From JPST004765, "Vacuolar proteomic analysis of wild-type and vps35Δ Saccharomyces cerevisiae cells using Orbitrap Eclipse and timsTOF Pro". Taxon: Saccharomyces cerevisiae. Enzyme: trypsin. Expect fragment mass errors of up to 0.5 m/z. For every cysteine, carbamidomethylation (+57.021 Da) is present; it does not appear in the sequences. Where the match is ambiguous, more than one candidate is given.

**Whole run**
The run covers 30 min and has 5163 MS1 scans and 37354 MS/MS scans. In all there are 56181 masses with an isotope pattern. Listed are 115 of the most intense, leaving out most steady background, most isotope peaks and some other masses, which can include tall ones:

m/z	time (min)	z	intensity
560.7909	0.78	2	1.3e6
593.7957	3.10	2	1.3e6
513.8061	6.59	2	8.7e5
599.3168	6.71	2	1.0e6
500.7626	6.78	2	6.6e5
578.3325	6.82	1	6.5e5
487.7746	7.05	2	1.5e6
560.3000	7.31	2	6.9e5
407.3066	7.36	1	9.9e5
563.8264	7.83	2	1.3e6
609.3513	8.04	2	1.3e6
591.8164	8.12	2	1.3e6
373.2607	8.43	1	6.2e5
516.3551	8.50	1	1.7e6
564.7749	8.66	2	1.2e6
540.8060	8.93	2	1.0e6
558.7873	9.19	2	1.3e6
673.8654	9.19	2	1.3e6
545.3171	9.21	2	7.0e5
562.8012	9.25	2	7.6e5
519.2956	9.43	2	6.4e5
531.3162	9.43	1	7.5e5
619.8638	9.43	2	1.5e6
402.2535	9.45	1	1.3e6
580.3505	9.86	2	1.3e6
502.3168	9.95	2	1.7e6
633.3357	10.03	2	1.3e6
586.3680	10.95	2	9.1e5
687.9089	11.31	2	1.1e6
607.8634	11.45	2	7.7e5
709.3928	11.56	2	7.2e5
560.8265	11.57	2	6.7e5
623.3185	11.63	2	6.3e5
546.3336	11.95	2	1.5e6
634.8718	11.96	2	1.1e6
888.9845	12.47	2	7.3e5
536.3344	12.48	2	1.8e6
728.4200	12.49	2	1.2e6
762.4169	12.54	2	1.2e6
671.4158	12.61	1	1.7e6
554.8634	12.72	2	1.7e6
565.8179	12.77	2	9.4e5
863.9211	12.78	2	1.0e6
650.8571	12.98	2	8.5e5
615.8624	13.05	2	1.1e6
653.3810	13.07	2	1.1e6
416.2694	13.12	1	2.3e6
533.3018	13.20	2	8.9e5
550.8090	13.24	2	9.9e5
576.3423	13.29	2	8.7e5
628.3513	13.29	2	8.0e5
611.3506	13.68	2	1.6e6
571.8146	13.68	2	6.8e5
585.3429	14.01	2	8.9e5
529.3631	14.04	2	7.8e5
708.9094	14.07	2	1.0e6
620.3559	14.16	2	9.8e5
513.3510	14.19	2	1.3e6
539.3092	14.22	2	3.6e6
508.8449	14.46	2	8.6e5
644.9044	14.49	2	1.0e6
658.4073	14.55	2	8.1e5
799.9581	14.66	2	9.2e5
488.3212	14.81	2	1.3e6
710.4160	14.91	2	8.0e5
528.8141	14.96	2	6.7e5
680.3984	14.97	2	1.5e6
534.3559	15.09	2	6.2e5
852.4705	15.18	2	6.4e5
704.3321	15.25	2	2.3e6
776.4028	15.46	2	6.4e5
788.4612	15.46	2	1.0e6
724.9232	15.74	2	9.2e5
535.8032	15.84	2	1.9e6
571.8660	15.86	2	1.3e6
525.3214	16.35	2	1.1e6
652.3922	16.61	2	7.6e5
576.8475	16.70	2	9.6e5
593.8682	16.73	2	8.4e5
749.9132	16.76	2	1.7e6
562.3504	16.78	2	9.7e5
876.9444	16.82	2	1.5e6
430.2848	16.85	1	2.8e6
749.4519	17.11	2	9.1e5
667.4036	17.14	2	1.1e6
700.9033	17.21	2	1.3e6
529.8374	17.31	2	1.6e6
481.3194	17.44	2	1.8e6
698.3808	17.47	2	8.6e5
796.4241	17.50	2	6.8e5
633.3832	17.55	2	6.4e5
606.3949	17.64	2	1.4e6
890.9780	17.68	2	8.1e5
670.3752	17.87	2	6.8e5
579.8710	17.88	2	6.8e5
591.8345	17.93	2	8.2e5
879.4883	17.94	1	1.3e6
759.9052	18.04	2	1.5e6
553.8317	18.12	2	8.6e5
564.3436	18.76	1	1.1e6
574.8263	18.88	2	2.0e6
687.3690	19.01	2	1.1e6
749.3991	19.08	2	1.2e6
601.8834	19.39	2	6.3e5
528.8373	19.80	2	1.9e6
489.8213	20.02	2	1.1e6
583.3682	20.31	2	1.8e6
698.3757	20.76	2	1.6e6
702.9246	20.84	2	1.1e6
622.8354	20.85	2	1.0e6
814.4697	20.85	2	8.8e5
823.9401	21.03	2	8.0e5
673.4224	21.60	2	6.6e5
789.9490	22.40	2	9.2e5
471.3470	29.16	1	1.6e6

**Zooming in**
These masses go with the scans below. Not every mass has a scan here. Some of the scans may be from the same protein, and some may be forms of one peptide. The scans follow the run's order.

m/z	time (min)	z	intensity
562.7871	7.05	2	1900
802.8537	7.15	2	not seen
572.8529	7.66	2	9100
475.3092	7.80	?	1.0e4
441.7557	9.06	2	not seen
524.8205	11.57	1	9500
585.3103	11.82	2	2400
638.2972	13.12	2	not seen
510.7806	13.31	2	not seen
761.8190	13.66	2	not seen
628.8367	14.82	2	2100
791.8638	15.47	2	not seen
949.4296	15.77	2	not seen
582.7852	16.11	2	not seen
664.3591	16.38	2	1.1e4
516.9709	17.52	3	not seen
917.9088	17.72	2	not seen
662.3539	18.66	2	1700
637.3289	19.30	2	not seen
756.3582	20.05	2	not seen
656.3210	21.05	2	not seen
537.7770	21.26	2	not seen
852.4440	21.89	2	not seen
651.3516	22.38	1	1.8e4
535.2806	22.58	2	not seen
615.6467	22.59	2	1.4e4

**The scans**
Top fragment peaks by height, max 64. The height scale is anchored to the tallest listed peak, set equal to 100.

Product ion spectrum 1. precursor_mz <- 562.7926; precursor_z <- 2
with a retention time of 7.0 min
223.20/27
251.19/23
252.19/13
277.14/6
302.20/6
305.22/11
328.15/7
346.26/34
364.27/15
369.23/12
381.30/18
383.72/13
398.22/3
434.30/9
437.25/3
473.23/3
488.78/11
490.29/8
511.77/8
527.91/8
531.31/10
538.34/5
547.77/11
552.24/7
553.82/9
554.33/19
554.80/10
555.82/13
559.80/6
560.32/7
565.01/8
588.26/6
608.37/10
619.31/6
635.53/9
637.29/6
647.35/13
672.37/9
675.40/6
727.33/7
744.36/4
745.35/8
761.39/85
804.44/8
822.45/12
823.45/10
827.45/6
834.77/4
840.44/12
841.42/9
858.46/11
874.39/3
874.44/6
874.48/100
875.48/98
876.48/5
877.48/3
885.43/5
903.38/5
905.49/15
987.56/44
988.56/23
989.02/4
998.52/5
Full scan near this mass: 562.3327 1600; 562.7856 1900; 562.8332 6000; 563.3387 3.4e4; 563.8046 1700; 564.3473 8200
Candidate sequences:
#1 HLLNSQEQR (firm, 99%)
Fragment matches: 874.48 is y7, 761.39 is y6, 987.56 is y8, 346.26 is b3-H2O, 223.20 is a2, 251.19 is b2, 988.56 is y8 isotope, 381.30 is y6(2+), 364.27 is b3, 647.35 is y5, 822.45 is b7, 553.82 is p-H2O(2+), 804.44 is b7-H2O, 560.32 is y4, 675.40 is b6-H2O, 744.36 is y6-NH3

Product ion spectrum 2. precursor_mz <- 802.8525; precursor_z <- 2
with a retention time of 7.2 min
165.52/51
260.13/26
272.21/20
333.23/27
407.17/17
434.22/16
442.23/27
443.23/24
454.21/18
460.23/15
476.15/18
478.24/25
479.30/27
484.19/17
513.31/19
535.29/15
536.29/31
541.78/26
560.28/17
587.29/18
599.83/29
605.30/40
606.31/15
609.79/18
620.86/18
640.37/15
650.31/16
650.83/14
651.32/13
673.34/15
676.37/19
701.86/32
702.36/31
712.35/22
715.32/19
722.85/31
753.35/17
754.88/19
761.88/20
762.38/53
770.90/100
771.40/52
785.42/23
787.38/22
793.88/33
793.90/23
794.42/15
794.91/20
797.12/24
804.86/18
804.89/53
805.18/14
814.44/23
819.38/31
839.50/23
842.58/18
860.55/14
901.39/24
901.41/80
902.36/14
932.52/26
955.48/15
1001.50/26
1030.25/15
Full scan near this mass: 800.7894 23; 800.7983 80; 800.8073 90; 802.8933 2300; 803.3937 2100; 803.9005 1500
Candidate sequences:
#1 SDGM[+15.9949]VVVNHDSDTGR (firm, 99%)
Fragment matches: 901.41 is y8, 605.30 is b6, 793.88 is p-H2O(2+), 701.86 is y13(2+), 599.83 is y11(2+), 333.23 is y3, 260.13 is b3, 478.24 is a5, 787.38 is y7, 676.37 is a7, 587.29 is b6-H2O, 407.17 is b4, 650.31 is y6, 673.34 is y12(2+), 606.31 is b6 isotope, 955.48 is b9, 535.29 is y5, 902.36 is y8 isotope

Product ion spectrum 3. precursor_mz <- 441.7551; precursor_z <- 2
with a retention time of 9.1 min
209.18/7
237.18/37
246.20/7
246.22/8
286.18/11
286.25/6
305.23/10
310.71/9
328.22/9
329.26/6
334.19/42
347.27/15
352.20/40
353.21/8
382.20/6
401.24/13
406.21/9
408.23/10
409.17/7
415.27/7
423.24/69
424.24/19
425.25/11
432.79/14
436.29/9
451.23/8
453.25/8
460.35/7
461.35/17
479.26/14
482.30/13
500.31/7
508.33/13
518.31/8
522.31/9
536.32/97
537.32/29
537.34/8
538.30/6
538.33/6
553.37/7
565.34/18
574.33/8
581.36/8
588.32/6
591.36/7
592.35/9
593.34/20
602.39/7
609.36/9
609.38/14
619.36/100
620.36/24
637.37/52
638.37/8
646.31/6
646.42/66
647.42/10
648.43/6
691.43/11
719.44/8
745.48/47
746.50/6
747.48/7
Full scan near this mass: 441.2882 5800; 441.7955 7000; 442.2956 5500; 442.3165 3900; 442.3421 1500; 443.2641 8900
Candidate sequences:
#1 HVDALTVK (firm, 99%)
Fragment matches: 619.36 is b6-H2O, 536.32 is b5, 423.24 is b4, 646.42 is y6, 637.37 is b6, 745.48 is y7, 334.19 is b3-H2O, 352.20 is b3, 237.18 is b2, 537.32 is b5 isotope, 620.36 is b6-H2O isotope, 424.24 is b4 isotope, 347.27 is y3, 432.79 is p-H2O(2+), 609.38 is a6, 508.33 is a5, 647.42 is y6 isotope, 638.37 is b6 isotope, 246.22 is y2, 353.21 is b3 isotope, 518.31 is b5-H2O, 209.18 is a2, 460.35 is y4, 746.50 is y7 isotope

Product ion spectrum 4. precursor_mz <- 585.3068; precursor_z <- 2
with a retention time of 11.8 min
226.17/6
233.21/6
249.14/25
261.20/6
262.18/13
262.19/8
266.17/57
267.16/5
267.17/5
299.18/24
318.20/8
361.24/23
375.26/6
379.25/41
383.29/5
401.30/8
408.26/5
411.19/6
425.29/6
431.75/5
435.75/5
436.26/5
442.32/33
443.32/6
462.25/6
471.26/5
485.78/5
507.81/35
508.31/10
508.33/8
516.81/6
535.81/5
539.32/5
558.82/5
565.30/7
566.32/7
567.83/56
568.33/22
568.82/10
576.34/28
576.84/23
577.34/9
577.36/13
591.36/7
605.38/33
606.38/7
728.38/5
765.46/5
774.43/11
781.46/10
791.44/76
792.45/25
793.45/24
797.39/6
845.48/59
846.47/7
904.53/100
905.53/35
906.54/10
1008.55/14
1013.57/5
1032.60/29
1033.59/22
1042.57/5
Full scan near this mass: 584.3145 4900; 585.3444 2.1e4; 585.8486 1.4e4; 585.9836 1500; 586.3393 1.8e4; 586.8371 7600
Candidate sequences:
#1 HKLQIDMER (speculative, 30%)
Fragment matches: 904.53 is y7, 791.44 is y6, 266.17 is b2, 379.25 is b3, 905.53 is y7 isotope, 1032.60 is y8, 576.34 is p-H2O(2+), 249.14 is b2-NH3, 792.45 is y6 isotope, 361.24 is b3-H2O, 1033.59 is y8 isotope, 774.43 is y6-NH3, 516.81 is y8(2+)

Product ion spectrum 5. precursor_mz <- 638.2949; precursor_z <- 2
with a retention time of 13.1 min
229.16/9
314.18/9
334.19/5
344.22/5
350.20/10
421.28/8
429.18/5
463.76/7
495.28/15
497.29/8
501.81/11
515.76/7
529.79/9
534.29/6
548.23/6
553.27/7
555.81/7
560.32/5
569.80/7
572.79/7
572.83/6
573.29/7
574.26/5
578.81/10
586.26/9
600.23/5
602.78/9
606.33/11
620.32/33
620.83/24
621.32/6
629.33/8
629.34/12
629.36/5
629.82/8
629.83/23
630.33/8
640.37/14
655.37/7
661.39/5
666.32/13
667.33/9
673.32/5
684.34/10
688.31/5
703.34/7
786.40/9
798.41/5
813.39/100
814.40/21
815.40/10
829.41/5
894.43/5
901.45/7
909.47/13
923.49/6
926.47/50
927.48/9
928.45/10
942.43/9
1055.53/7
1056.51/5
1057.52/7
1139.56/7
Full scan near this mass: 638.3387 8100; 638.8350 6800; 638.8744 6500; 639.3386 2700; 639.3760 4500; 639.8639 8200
Candidate sequences:
#1 INHEDGFIETT (firm, 99%)
Fragment matches: 813.39 is b7, 926.47 is b8, 814.40 is b7 isotope, 666.32 is b6, 909.47 is b8-NH3, 629.34 is p-H2O(2+), 350.20 is y3, 578.81 is b10(2+), 667.33 is y6, 927.48 is b8 isotope, 1055.53 is b9, 1139.56 is b10-NH3, 1056.51 is b9 isotope

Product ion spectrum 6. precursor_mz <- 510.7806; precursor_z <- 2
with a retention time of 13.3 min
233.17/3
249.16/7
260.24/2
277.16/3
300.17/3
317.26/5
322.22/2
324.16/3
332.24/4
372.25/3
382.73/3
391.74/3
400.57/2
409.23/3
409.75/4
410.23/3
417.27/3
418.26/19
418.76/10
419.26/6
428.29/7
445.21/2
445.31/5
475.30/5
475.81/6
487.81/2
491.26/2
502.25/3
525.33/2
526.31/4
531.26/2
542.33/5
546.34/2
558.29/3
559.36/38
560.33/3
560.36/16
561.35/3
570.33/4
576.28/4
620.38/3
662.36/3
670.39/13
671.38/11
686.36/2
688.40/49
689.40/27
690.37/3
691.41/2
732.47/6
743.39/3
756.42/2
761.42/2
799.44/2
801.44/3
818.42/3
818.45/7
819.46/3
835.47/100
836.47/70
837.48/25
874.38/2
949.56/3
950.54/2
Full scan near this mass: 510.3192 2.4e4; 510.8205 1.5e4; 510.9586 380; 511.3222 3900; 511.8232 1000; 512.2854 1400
Candidate sequences:
#1 AIM[+15.9949]LGGLAMK (firm, 99%)
Fragment matches: 836.47 is y8, 559.36 is b6, 837.48 is y8 isotope, 418.76 is y8(2+), 576.28 is y6, 560.33 is b6 isotope, 743.39 is b8, 417.27 is a4, 949.56 is y9

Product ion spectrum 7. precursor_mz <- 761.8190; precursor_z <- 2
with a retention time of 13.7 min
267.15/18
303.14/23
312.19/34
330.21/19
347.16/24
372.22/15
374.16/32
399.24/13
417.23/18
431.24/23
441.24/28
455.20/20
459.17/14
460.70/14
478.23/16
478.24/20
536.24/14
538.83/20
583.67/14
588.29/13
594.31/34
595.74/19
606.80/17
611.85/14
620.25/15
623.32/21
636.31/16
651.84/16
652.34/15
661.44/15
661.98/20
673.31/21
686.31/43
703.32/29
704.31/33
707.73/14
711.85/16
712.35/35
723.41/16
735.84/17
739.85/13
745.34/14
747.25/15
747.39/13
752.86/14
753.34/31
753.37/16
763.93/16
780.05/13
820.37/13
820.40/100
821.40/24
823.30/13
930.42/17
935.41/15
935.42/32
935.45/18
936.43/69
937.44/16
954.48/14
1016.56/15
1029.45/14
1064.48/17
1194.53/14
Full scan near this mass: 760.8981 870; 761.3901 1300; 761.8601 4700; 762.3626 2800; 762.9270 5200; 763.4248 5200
Candidate sequences:
#1 ESIEEDPEYFQH (firm, 99%)
Fragment matches: 820.40 is y6, 312.19 is b3-H2O, 594.31 is y4, 935.42 is y7, 703.32 is b6, 441.24 is b4-H2O, 821.40 is y6 isotope, 431.24 is y3, 330.21 is b3, 267.15 is y2-NH3, 1064.48 is y8, 723.41 is y5, 459.17 is b4, 752.86 is p-H2O(2+), 588.29 is b5

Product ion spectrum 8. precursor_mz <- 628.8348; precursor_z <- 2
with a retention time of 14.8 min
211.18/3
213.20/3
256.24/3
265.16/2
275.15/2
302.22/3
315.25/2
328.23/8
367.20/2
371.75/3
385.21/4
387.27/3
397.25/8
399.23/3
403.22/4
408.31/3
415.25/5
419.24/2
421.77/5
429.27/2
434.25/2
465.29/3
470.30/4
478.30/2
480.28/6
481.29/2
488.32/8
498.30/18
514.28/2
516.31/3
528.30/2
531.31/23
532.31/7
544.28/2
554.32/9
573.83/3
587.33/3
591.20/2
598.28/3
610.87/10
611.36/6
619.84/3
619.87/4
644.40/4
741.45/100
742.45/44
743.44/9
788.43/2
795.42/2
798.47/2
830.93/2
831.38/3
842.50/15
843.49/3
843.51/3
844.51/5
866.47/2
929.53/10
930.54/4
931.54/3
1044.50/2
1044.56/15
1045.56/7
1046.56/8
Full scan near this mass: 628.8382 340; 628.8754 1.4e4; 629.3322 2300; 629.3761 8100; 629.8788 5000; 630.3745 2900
Candidate sequences:
#1 LVDSTPLPVCR (firm, 99%)
Fragment matches: 741.45 is y6, 742.45 is y6 isotope, 531.31 is y4, 498.30 is b5-H2O, 1044.56 is y9, 842.50 is y7, 929.53 is y8, 397.25 is b4-H2O, 488.32 is a5, 328.23 is b3, 1045.56 is y9 isotope, 532.31 is y4 isotope, 421.77 is y7(2+), 415.25 is b4, 930.54 is y8 isotope, 644.40 is y5, 516.31 is b5, 843.49 is y7 isotope, 465.29 is y8(2+), 213.20 is b2, 387.27 is a4, 434.25 is y3

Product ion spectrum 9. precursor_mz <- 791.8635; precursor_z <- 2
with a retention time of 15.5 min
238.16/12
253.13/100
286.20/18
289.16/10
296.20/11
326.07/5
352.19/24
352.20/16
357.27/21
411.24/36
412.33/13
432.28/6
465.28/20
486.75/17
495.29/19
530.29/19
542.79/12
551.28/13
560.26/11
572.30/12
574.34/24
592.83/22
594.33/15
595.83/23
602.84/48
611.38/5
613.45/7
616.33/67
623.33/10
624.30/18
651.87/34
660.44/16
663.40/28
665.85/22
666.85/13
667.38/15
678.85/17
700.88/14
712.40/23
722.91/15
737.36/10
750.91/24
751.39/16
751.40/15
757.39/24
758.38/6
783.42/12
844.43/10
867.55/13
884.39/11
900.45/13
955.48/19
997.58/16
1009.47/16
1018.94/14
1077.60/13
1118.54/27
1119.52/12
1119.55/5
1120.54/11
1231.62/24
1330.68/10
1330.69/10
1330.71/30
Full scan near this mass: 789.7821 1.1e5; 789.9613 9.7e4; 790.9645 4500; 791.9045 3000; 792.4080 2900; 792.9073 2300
Candidate sequences:
#1 FANQLHDEYLVSM[+15.9949] (firm, 99%)
Fragment matches: 253.13 is y2, 616.33 is b10(2+), 1330.71 is b11, 1118.54 is b9, 574.34 is b5, 1231.62 is b10, 757.39 is y6, 352.19 is y3, 465.28 is y4, 955.48 is b8, 1009.47 is y8, 1119.52 is b9 isotope, 758.38 is y6 isotope, 611.38 is y5-NH3

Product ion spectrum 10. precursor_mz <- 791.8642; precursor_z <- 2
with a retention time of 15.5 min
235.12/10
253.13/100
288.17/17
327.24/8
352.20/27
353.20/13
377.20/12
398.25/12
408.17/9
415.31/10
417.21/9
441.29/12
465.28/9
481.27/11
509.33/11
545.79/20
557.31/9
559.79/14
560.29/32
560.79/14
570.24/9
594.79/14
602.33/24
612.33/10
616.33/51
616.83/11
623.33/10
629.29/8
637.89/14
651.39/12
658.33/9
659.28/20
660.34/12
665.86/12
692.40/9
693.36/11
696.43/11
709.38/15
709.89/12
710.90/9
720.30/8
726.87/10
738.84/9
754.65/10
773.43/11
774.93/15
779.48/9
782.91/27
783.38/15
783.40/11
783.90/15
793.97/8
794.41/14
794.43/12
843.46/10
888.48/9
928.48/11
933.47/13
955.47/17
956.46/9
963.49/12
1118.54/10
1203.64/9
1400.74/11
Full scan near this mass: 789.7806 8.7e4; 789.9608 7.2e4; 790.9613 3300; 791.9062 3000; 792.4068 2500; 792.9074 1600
The same precursor as scan 9 and at about the same time. Shared peaks include that scan's b8, b9, b10(2+), y2, y3 and y4.
Candidate sequences:
#1 FANQLHDEYLVSM[+15.9949] (firm, 99%)
Fragment matches: 253.13 is y2, 616.33 is b10(2+), 352.20 is y3, 782.91 is p-H2O(2+), 955.47 is b8, 693.36 is b6-H2O, 1400.74 is b12-NH3, 235.12 is y2-H2O, 1118.54 is b9, 465.28 is y4, 956.46 is b8 isotope, 557.31 is b5-NH3

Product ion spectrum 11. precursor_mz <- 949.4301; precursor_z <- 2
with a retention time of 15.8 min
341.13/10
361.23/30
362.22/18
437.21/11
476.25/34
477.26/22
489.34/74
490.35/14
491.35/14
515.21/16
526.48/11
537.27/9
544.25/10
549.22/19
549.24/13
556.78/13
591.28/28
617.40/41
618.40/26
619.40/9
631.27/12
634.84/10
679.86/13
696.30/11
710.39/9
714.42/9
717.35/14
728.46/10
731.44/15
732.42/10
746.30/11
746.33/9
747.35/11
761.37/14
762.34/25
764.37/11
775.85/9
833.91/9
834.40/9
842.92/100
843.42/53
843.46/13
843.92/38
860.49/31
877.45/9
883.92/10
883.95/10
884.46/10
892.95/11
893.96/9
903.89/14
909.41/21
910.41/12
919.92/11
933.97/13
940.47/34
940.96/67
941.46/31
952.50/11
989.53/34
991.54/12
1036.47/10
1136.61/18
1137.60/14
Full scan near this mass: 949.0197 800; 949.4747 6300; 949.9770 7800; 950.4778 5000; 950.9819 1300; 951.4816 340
Candidate sequences:
#1 NVFDDGNFEENQTQLK (firm, 99%)
Fragment matches: 842.92 is y14(2+), 489.34 is y4, 617.40 is y5, 476.25 is b4, 940.47 is p-H2O(2+), 989.53 is y8, 860.49 is y7, 361.23 is b3, 591.28 is b5, 762.34 is b7, 909.41 is b8, 1136.61 is y9, 731.44 is y6, 490.35 is y4 isotope, 1137.60 is y9 isotope, 631.27 is b6-NH3, 910.41 is b8 isotope, 714.42 is y6-NH3

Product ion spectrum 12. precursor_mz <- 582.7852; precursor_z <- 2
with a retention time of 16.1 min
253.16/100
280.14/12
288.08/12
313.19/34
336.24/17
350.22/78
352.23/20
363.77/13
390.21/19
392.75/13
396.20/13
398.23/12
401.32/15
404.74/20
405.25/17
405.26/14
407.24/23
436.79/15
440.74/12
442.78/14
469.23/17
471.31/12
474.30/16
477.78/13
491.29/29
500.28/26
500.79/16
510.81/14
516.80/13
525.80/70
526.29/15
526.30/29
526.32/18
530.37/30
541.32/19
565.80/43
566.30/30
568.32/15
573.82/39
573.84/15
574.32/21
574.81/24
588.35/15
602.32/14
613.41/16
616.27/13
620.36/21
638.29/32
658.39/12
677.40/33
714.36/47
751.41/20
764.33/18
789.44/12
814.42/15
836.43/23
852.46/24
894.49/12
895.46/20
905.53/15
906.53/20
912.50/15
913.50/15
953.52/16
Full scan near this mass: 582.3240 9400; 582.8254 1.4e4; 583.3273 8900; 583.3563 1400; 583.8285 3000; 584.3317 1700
Candidate sequences:
#1 NPTTYHVVSF (firm, 99%)
Fragment matches: 253.16 is y2, 525.80 is y9(2+), 714.36 is b6, 573.82 is p-H2O(2+), 313.19 is b3, 852.46 is y7, 352.23 is y3, 751.41 is y6, 895.46 is b8-NH3, 953.52 is y8, 588.35 is y5, 912.50 is b8, 396.20 is b4-H2O, 894.49 is b8-H2O

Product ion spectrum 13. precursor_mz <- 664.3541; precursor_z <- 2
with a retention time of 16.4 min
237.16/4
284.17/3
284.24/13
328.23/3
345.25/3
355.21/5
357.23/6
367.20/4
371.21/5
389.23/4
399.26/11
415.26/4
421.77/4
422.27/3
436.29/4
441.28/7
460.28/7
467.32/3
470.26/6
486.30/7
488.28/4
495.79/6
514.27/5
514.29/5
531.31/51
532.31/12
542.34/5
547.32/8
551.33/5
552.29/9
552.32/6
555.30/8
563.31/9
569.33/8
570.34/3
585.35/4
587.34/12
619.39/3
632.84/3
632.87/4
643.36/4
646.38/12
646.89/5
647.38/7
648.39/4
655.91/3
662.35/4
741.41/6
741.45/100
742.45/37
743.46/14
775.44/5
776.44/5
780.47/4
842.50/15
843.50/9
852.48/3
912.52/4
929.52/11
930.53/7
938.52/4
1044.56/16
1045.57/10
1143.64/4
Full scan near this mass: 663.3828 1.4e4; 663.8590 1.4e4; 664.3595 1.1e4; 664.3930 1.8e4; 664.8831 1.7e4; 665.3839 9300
Against scan 8, the neutral mass is about 71.04 Da heavier. The peaks in common include scan 8's y4, y6, y7, y7(2+), y8 and y9. Moved by the same mass: that scan's b2 to 284.24 (b3 here), b3 to 399.26 (b4 here), b4 to 486.30 (b5 here), b5 to 587.34 (b6 here).
Candidate sequences:
#1 ALVDSTPLPVCR (firm, 99%)
Fragment matches: 741.45 is y6, 531.31 is y4, 742.45 is y6 isotope, 1044.56 is y9, 842.50 is y7, 284.24 is b3, 532.31 is y4 isotope, 587.34 is b6, 399.26 is b4, 929.52 is y8, 1045.57 is y9 isotope, 843.50 is y7 isotope, 563.31 is y10-H2O(2+), 569.33 is b6-H2O, 486.30 is b5, 930.53 is y8 isotope, 912.52 is y8-NH3, 1143.64 is y10, 421.77 is y7(2+), 570.34 is b6-H2O isotope

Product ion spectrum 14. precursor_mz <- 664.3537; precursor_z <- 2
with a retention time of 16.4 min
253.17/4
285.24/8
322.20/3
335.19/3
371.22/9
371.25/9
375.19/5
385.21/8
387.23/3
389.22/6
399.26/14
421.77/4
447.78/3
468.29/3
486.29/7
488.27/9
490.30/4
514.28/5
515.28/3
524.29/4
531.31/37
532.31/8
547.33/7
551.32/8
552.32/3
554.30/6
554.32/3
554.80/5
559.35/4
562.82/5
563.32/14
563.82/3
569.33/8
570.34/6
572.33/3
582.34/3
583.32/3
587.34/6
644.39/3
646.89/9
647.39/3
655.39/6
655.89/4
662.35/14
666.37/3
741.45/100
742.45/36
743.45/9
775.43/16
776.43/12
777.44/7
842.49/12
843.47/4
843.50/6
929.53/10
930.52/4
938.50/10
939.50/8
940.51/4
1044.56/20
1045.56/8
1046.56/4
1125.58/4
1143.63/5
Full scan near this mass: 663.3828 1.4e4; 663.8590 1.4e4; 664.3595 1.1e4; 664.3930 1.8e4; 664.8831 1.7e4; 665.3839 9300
The same precursor as scan 13 and at about the same time. The peaks in common include that scan's b6, y4, y6, y7, y7(2+), y8, y9 and y10.
Candidate sequences:
#1 ALVDSTPLPVCR (firm, 99%)
Fragment matches: 741.45 is y6, 531.31 is y4, 742.45 is y6 isotope, 1044.56 is y9, 399.26 is b4, 563.32 is y10-H2O(2+), 842.49 is y7, 929.53 is y8, 371.22 is a4 or y6(2+), 569.33 is b6-H2O, 1045.56 is y9 isotope, 532.31 is y4 isotope, 486.29 is b5, 655.39 is p-H2O(2+), 587.34 is b6, 1143.63 is y10, 559.35 is a6, 843.47 is y7 isotope, 930.52 is y8 isotope, 421.77 is y7(2+), 335.19 is y2, 666.37 is b7-H2O, 644.39 is y5, 468.29 is b5-H2O, 572.33 is y10(2+)

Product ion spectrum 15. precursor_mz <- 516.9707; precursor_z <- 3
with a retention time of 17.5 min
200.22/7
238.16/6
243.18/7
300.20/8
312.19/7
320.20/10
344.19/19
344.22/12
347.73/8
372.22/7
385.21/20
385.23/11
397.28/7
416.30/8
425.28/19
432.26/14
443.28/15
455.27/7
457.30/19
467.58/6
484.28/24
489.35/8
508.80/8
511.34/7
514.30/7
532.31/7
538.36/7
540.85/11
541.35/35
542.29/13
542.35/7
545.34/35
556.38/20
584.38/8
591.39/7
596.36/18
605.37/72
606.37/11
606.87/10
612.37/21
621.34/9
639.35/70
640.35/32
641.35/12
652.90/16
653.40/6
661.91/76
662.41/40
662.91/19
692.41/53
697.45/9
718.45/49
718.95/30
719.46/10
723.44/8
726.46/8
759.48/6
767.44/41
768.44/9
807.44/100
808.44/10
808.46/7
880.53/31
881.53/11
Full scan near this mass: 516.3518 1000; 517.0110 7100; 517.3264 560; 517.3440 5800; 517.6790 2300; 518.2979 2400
Candidate sequences:
#1 LNGLKIEGYTLVTK (fair, 80%)
Fragment matches: 639.35 is b6, 718.45 is y13(2+), 545.34 is b10(2+), 640.35 is b6 isotope, 443.28 is y4-NH3, 320.20 is b6(2+), 621.34 is b6-H2O, 200.22 is a2

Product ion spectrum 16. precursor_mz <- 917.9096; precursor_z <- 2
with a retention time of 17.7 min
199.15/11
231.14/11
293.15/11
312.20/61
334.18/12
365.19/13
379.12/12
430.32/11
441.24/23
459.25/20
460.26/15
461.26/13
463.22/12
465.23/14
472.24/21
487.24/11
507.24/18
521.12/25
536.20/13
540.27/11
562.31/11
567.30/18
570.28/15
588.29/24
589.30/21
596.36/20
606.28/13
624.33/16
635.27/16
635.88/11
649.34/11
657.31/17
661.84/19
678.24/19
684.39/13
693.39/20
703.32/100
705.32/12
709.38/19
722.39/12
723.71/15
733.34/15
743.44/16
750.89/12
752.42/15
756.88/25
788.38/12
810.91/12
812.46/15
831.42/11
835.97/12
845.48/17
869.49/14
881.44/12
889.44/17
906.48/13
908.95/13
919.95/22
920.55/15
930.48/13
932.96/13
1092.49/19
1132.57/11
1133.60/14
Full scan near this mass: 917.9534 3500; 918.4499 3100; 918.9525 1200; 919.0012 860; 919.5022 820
Compared with scan 7, this peptide measures about 312.18 Da heavier. Recurring here: that scan's b4, b5 and b6. Shifted by that mass: that scan's y3 to 743.44 (y6 here), y4 to 906.48 (y7 here), y6 to 1132.57 (y9 here).
Candidate sequences:
#1 ESIEEDPEYFQHALQ (firm, 99%)
Fragment matches: 703.32 is b6, 312.20 is b3-H2O, 588.29 is b5, 441.24 is b4-H2O, 459.25 is b4, 596.36 is y5, 1092.49 is b9, 889.44 is y7-NH3, 743.44 is y6, 624.33 is y10(2+), 570.28 is b5-H2O, 906.48 is y7, 908.95 is p-H2O(2+), 1132.57 is y9, 199.15 is b2-H2O

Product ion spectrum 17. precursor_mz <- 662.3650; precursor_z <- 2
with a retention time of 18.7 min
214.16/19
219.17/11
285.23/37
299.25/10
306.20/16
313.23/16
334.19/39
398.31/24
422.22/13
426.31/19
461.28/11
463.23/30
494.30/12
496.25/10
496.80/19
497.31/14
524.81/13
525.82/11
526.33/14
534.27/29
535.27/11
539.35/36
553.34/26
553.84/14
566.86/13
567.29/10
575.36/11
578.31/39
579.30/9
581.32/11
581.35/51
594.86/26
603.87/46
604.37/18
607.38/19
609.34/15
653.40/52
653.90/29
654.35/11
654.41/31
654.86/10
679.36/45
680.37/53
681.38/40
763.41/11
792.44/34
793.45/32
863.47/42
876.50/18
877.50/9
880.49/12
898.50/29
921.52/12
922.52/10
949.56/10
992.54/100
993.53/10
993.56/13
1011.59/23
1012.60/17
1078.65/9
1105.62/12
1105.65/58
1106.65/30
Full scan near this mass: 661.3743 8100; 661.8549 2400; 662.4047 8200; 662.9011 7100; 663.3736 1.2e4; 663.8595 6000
Candidate sequences:
#1 GVGVIGSHVDALTV (firm, 99%)
Fragment matches: 992.54 is b11, 1105.65 is b12, 653.40 is p-H2O(2+), 603.87 is b13(2+), 285.23 is a4, 1106.65 is b12 isotope, 898.50 is y9, 398.31 is a5, 1011.59 is y10, 426.31 is b5, 214.16 is b3, 1012.60 is y10 isotope, 313.23 is b4, 880.49 is y9-H2O, 921.52 is b10, 219.17 is y2, 993.53 is b11 isotope

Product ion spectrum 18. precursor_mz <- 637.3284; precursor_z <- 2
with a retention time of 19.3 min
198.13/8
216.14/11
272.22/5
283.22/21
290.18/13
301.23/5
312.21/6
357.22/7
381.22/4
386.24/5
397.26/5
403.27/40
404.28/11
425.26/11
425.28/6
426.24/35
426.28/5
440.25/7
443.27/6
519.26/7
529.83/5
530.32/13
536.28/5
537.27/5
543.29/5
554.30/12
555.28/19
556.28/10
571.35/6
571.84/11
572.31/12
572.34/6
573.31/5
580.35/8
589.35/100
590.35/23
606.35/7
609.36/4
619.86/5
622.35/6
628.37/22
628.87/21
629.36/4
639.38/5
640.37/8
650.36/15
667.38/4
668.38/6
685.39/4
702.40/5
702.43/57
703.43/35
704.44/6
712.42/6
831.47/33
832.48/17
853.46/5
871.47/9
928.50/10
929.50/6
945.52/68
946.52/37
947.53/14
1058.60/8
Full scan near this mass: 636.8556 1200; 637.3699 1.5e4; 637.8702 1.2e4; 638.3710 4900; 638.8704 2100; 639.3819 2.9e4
Candidate sequences:
#1 GGTLNELWLDR (firm, 99%)
Fragment matches: 589.35 is y4, 945.52 is y7, 702.43 is y5, 403.27 is y3, 946.52 is y7 isotope, 426.24 is b5-NH3, 831.47 is y6, 590.35 is y4 isotope, 628.37 is p-H2O(2+), 555.28 is b6-NH3, 832.48 is y6 isotope, 290.18 is y2, 572.31 is b6, 554.30 is b6-H2O, 216.14 is b3, 425.26 is b5-H2O, 404.28 is y3 isotope, 928.50 is y7-NH3, 871.47 is b8, 580.35 is y9(2+), 198.13 is b3-H2O, 1058.60 is y8, 443.27 is b5, 929.50 is y7-NH3 isotope, 668.38 is b7-NH3, 312.21 is b4-NH3, 853.46 is b8-H2O, 301.23 is a4, 272.22 is y2-H2O, 386.24 is y3-NH3, 529.83 is y8(2+), 667.38 is b7-H2O

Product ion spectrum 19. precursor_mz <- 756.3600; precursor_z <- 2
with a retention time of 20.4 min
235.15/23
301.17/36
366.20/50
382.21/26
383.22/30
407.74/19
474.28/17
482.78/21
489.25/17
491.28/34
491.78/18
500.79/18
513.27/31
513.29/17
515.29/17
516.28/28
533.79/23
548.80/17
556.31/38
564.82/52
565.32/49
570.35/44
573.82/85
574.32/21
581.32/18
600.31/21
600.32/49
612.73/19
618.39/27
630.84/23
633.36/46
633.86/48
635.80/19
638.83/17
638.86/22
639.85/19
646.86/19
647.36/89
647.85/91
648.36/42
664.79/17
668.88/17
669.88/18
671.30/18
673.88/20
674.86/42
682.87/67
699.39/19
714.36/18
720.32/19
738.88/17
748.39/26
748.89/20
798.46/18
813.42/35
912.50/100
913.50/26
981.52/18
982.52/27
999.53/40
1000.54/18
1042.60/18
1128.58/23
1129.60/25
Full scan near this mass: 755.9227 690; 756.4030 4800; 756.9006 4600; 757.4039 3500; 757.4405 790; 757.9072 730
Compared with scan 12, this peptide measures about 347.15 Da heavier. Shared peaks include scan 12's b6 and b8. Shifted by that mass: that scan's y2 to 600.32 (y5 here), y3 to 699.39 (y6 here).
Candidate sequences:
#1 NPTTYHVVSFFAE (firm, 99%)
Fragment matches: 912.50 is b8, 647.36 is b11(2+), 573.82 is b10(2+), 682.87 is b12(2+), 366.20 is y3, 600.32 is y5, 999.53 is b9, 813.42 is b7, 513.27 is y4, 982.52 is b9-NH3, 913.50 is b8 isotope, 1129.60 is b10-NH3, 1128.58 is b10-H2O, 699.39 is y6, 714.36 is b6, 1000.54 is b9 isotope, 981.52 is b9-H2O, 798.46 is y7

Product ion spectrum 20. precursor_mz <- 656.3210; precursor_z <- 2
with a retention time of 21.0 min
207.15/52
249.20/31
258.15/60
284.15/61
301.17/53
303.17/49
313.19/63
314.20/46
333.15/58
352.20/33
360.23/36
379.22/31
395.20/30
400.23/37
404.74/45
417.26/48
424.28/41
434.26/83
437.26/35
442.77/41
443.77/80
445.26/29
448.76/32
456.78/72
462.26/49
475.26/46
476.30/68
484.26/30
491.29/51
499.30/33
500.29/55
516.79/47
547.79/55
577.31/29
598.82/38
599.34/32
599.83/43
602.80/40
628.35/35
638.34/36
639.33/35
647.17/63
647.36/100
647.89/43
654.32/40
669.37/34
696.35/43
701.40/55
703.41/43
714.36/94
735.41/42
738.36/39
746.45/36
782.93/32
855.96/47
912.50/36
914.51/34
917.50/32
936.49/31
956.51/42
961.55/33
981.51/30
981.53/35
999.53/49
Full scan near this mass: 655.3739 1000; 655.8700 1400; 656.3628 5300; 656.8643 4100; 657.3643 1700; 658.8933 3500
Compared with scan 12, this peptide measures about 147.07 Da heavier. Shared peaks include that scan's b6 and b8. Moved by the same mass, divided by the ion's charge: that scan's y2 to 400.23 (y3 here), y3 to 499.30 (y4 here), y5 to 735.41 (y6 here), y7 to 999.53 (y8 here), y9(2+) to 599.34 (y10(2+) here).
Candidate sequences:
#1 NPTTYHVVSFF (firm, 99%)
Fragment matches: 647.36 is p-H2O(2+), 714.36 is b6, 313.19 is y2 or b3, 500.29 is y8(2+) or b9(2+), 999.53 is y8, 735.41 is y6, 400.23 is y3, 912.50 is b8, 499.30 is y4, 599.34 is y10(2+), 981.51 is b9-H2O or y8-H2O, 577.31 is b5

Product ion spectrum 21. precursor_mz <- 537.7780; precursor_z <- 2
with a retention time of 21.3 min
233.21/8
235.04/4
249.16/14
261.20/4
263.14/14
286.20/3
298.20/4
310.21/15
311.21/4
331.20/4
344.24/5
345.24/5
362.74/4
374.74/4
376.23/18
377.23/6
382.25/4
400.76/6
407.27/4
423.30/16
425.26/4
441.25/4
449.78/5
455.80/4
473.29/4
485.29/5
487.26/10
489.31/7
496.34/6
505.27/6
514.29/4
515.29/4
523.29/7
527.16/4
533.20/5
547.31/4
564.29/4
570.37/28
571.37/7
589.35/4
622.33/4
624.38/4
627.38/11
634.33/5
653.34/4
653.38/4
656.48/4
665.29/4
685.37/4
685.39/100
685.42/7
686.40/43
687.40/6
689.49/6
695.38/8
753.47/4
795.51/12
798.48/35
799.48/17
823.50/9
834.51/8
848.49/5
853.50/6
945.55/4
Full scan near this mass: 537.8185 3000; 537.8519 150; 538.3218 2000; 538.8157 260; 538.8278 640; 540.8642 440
Candidate sequences:
#1 EFIDFIYK (firm, 99%)
Fragment matches: 685.39 is y5, 798.48 is y6, 570.37 is y4, 799.48 is y6 isotope, 423.30 is y3, 310.21 is y2, 249.16 is a2, 487.26 is b4-H2O, 571.37 is y4 isotope, 505.27 is b4, 634.33 is b5-H2O, 945.55 is y7, 624.38 is a5

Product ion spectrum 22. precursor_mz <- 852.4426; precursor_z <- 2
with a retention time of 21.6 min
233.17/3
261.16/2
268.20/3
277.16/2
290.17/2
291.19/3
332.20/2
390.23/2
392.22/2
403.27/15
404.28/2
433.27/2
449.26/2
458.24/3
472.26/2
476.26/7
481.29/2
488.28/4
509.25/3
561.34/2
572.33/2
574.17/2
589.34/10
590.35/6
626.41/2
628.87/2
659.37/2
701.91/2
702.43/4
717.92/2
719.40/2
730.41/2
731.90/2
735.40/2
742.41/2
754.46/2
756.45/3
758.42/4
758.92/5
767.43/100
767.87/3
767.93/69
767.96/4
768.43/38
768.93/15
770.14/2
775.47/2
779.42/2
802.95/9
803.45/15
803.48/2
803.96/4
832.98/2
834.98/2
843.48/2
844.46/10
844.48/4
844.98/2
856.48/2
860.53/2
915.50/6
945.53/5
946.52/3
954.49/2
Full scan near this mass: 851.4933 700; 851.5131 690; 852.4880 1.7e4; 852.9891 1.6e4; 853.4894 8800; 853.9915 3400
Against scan 18, the neutral mass is about 430.23 Da heavier. Recurring here: scan 18's y2, y3, y4, y5 and y7.
Candidate sequences:
#1 VAPYGGTLNELWLDR (firm, 99%)
Fragment matches: 767.43 is y13(2+), 403.27 is y3, 589.34 is y4, 802.95 is y14(2+), 945.53 is y7, 488.28 is b5, 702.43 is y5, 946.52 is y7 isotope, 268.20 is b3, 572.33 is y4-NH3, 290.17 is y2, 404.28 is y3 isotope

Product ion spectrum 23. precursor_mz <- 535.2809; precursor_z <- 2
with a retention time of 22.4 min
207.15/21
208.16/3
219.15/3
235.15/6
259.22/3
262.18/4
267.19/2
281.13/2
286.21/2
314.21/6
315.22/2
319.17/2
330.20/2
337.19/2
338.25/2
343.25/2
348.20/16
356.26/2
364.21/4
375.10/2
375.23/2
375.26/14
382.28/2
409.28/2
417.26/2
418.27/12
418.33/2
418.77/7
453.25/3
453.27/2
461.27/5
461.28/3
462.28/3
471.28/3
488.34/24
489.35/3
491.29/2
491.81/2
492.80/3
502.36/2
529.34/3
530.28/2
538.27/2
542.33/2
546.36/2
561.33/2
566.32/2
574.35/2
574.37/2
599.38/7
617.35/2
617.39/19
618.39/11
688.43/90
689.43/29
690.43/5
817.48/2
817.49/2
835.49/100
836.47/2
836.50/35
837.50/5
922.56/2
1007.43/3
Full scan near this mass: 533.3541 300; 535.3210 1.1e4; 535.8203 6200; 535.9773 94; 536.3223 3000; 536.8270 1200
Candidate sequences:
#1 SFFAELLDK (firm, 99%)
Fragment matches: 835.49 is y7, 688.43 is y6, 689.43 is y6 isotope, 488.34 is y4, 207.15 is a2, 617.39 is y5, 375.26 is y3, 418.27 is y7(2+), 599.38 is y5-H2O, 235.15 is b2, 262.18 is y2, 364.21 is b3-H2O, 471.28 is y4-NH3, 453.25 is b4, 489.35 is y4 isotope, 382.28 is b3, 491.81 is y8(2+), 836.47 is y7 isotope

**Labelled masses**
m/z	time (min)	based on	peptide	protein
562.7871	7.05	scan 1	HLLNSQEQR	GPI17
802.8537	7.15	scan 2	SDGM[+15.9949]VVVNHDSDTGR	PGC1
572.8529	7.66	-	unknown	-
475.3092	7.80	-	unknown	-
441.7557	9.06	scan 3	HVDALTVK	APE1
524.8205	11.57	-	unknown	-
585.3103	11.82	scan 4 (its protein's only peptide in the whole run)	HKLQIDMER (only a guess)	HIF1, if the peptide is right (rests on one peptide)
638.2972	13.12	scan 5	INHEDGFIETT	RPN3
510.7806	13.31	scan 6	AIM[+15.9949]LGGLAMK	GAD1
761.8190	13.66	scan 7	ESIEEDPEYFQH	GRX4
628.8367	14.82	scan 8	LVDSTPLPVCR	APE1
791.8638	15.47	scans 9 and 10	FANQLHDEYLVSM[+15.9949]	RPN3
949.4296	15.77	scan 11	NVFDDGNFEENQTQLK	YDL199C
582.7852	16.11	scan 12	NPTTYHVVSF	APE1
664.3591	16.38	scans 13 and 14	ALVDSTPLPVCR	APE1
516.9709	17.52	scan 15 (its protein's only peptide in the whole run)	LNGLKIEGYTLVTK (uncertain)	PRP24, if the peptide is right (rests on one peptide)
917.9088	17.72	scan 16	ESIEEDPEYFQHALQ	GRX4
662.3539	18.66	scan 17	GVGVIGSHVDALTV	APE1
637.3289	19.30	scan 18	GGTLNELWLDR	APE1
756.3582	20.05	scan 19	NPTTYHVVSFFAE	APE1
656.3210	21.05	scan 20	NPTTYHVVSFF	APE1
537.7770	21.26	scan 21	EFIDFIYK	APE1
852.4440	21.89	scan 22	VAPYGGTLNELWLDR	APE1
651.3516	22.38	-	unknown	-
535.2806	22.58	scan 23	SFFAELLDK	APE1
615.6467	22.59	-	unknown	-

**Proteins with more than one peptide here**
- Scans 3, 8, 12, 13, 14, 17, 18, 19, 20, 21, 22 and 23: 11 peptides of Vacuolar aminopeptidase 1 (APE1, P14904). These scans cover residues 55-79, 125-139, 157-171 and 192-203 of its 514 residues.
- Scans 5, 9 and 10: 2 peptides of 26S proteasome regulatory subunit RPN3 (RPN3, P40016). These scans cover residues 436-446 and 467-479 of its 523 residues.
- Scans 7 and 16: 2 peptides of Monothiol glutaredoxin-4 (GRX4, P32642). These scans cover residues 230-244 of its 244 residues.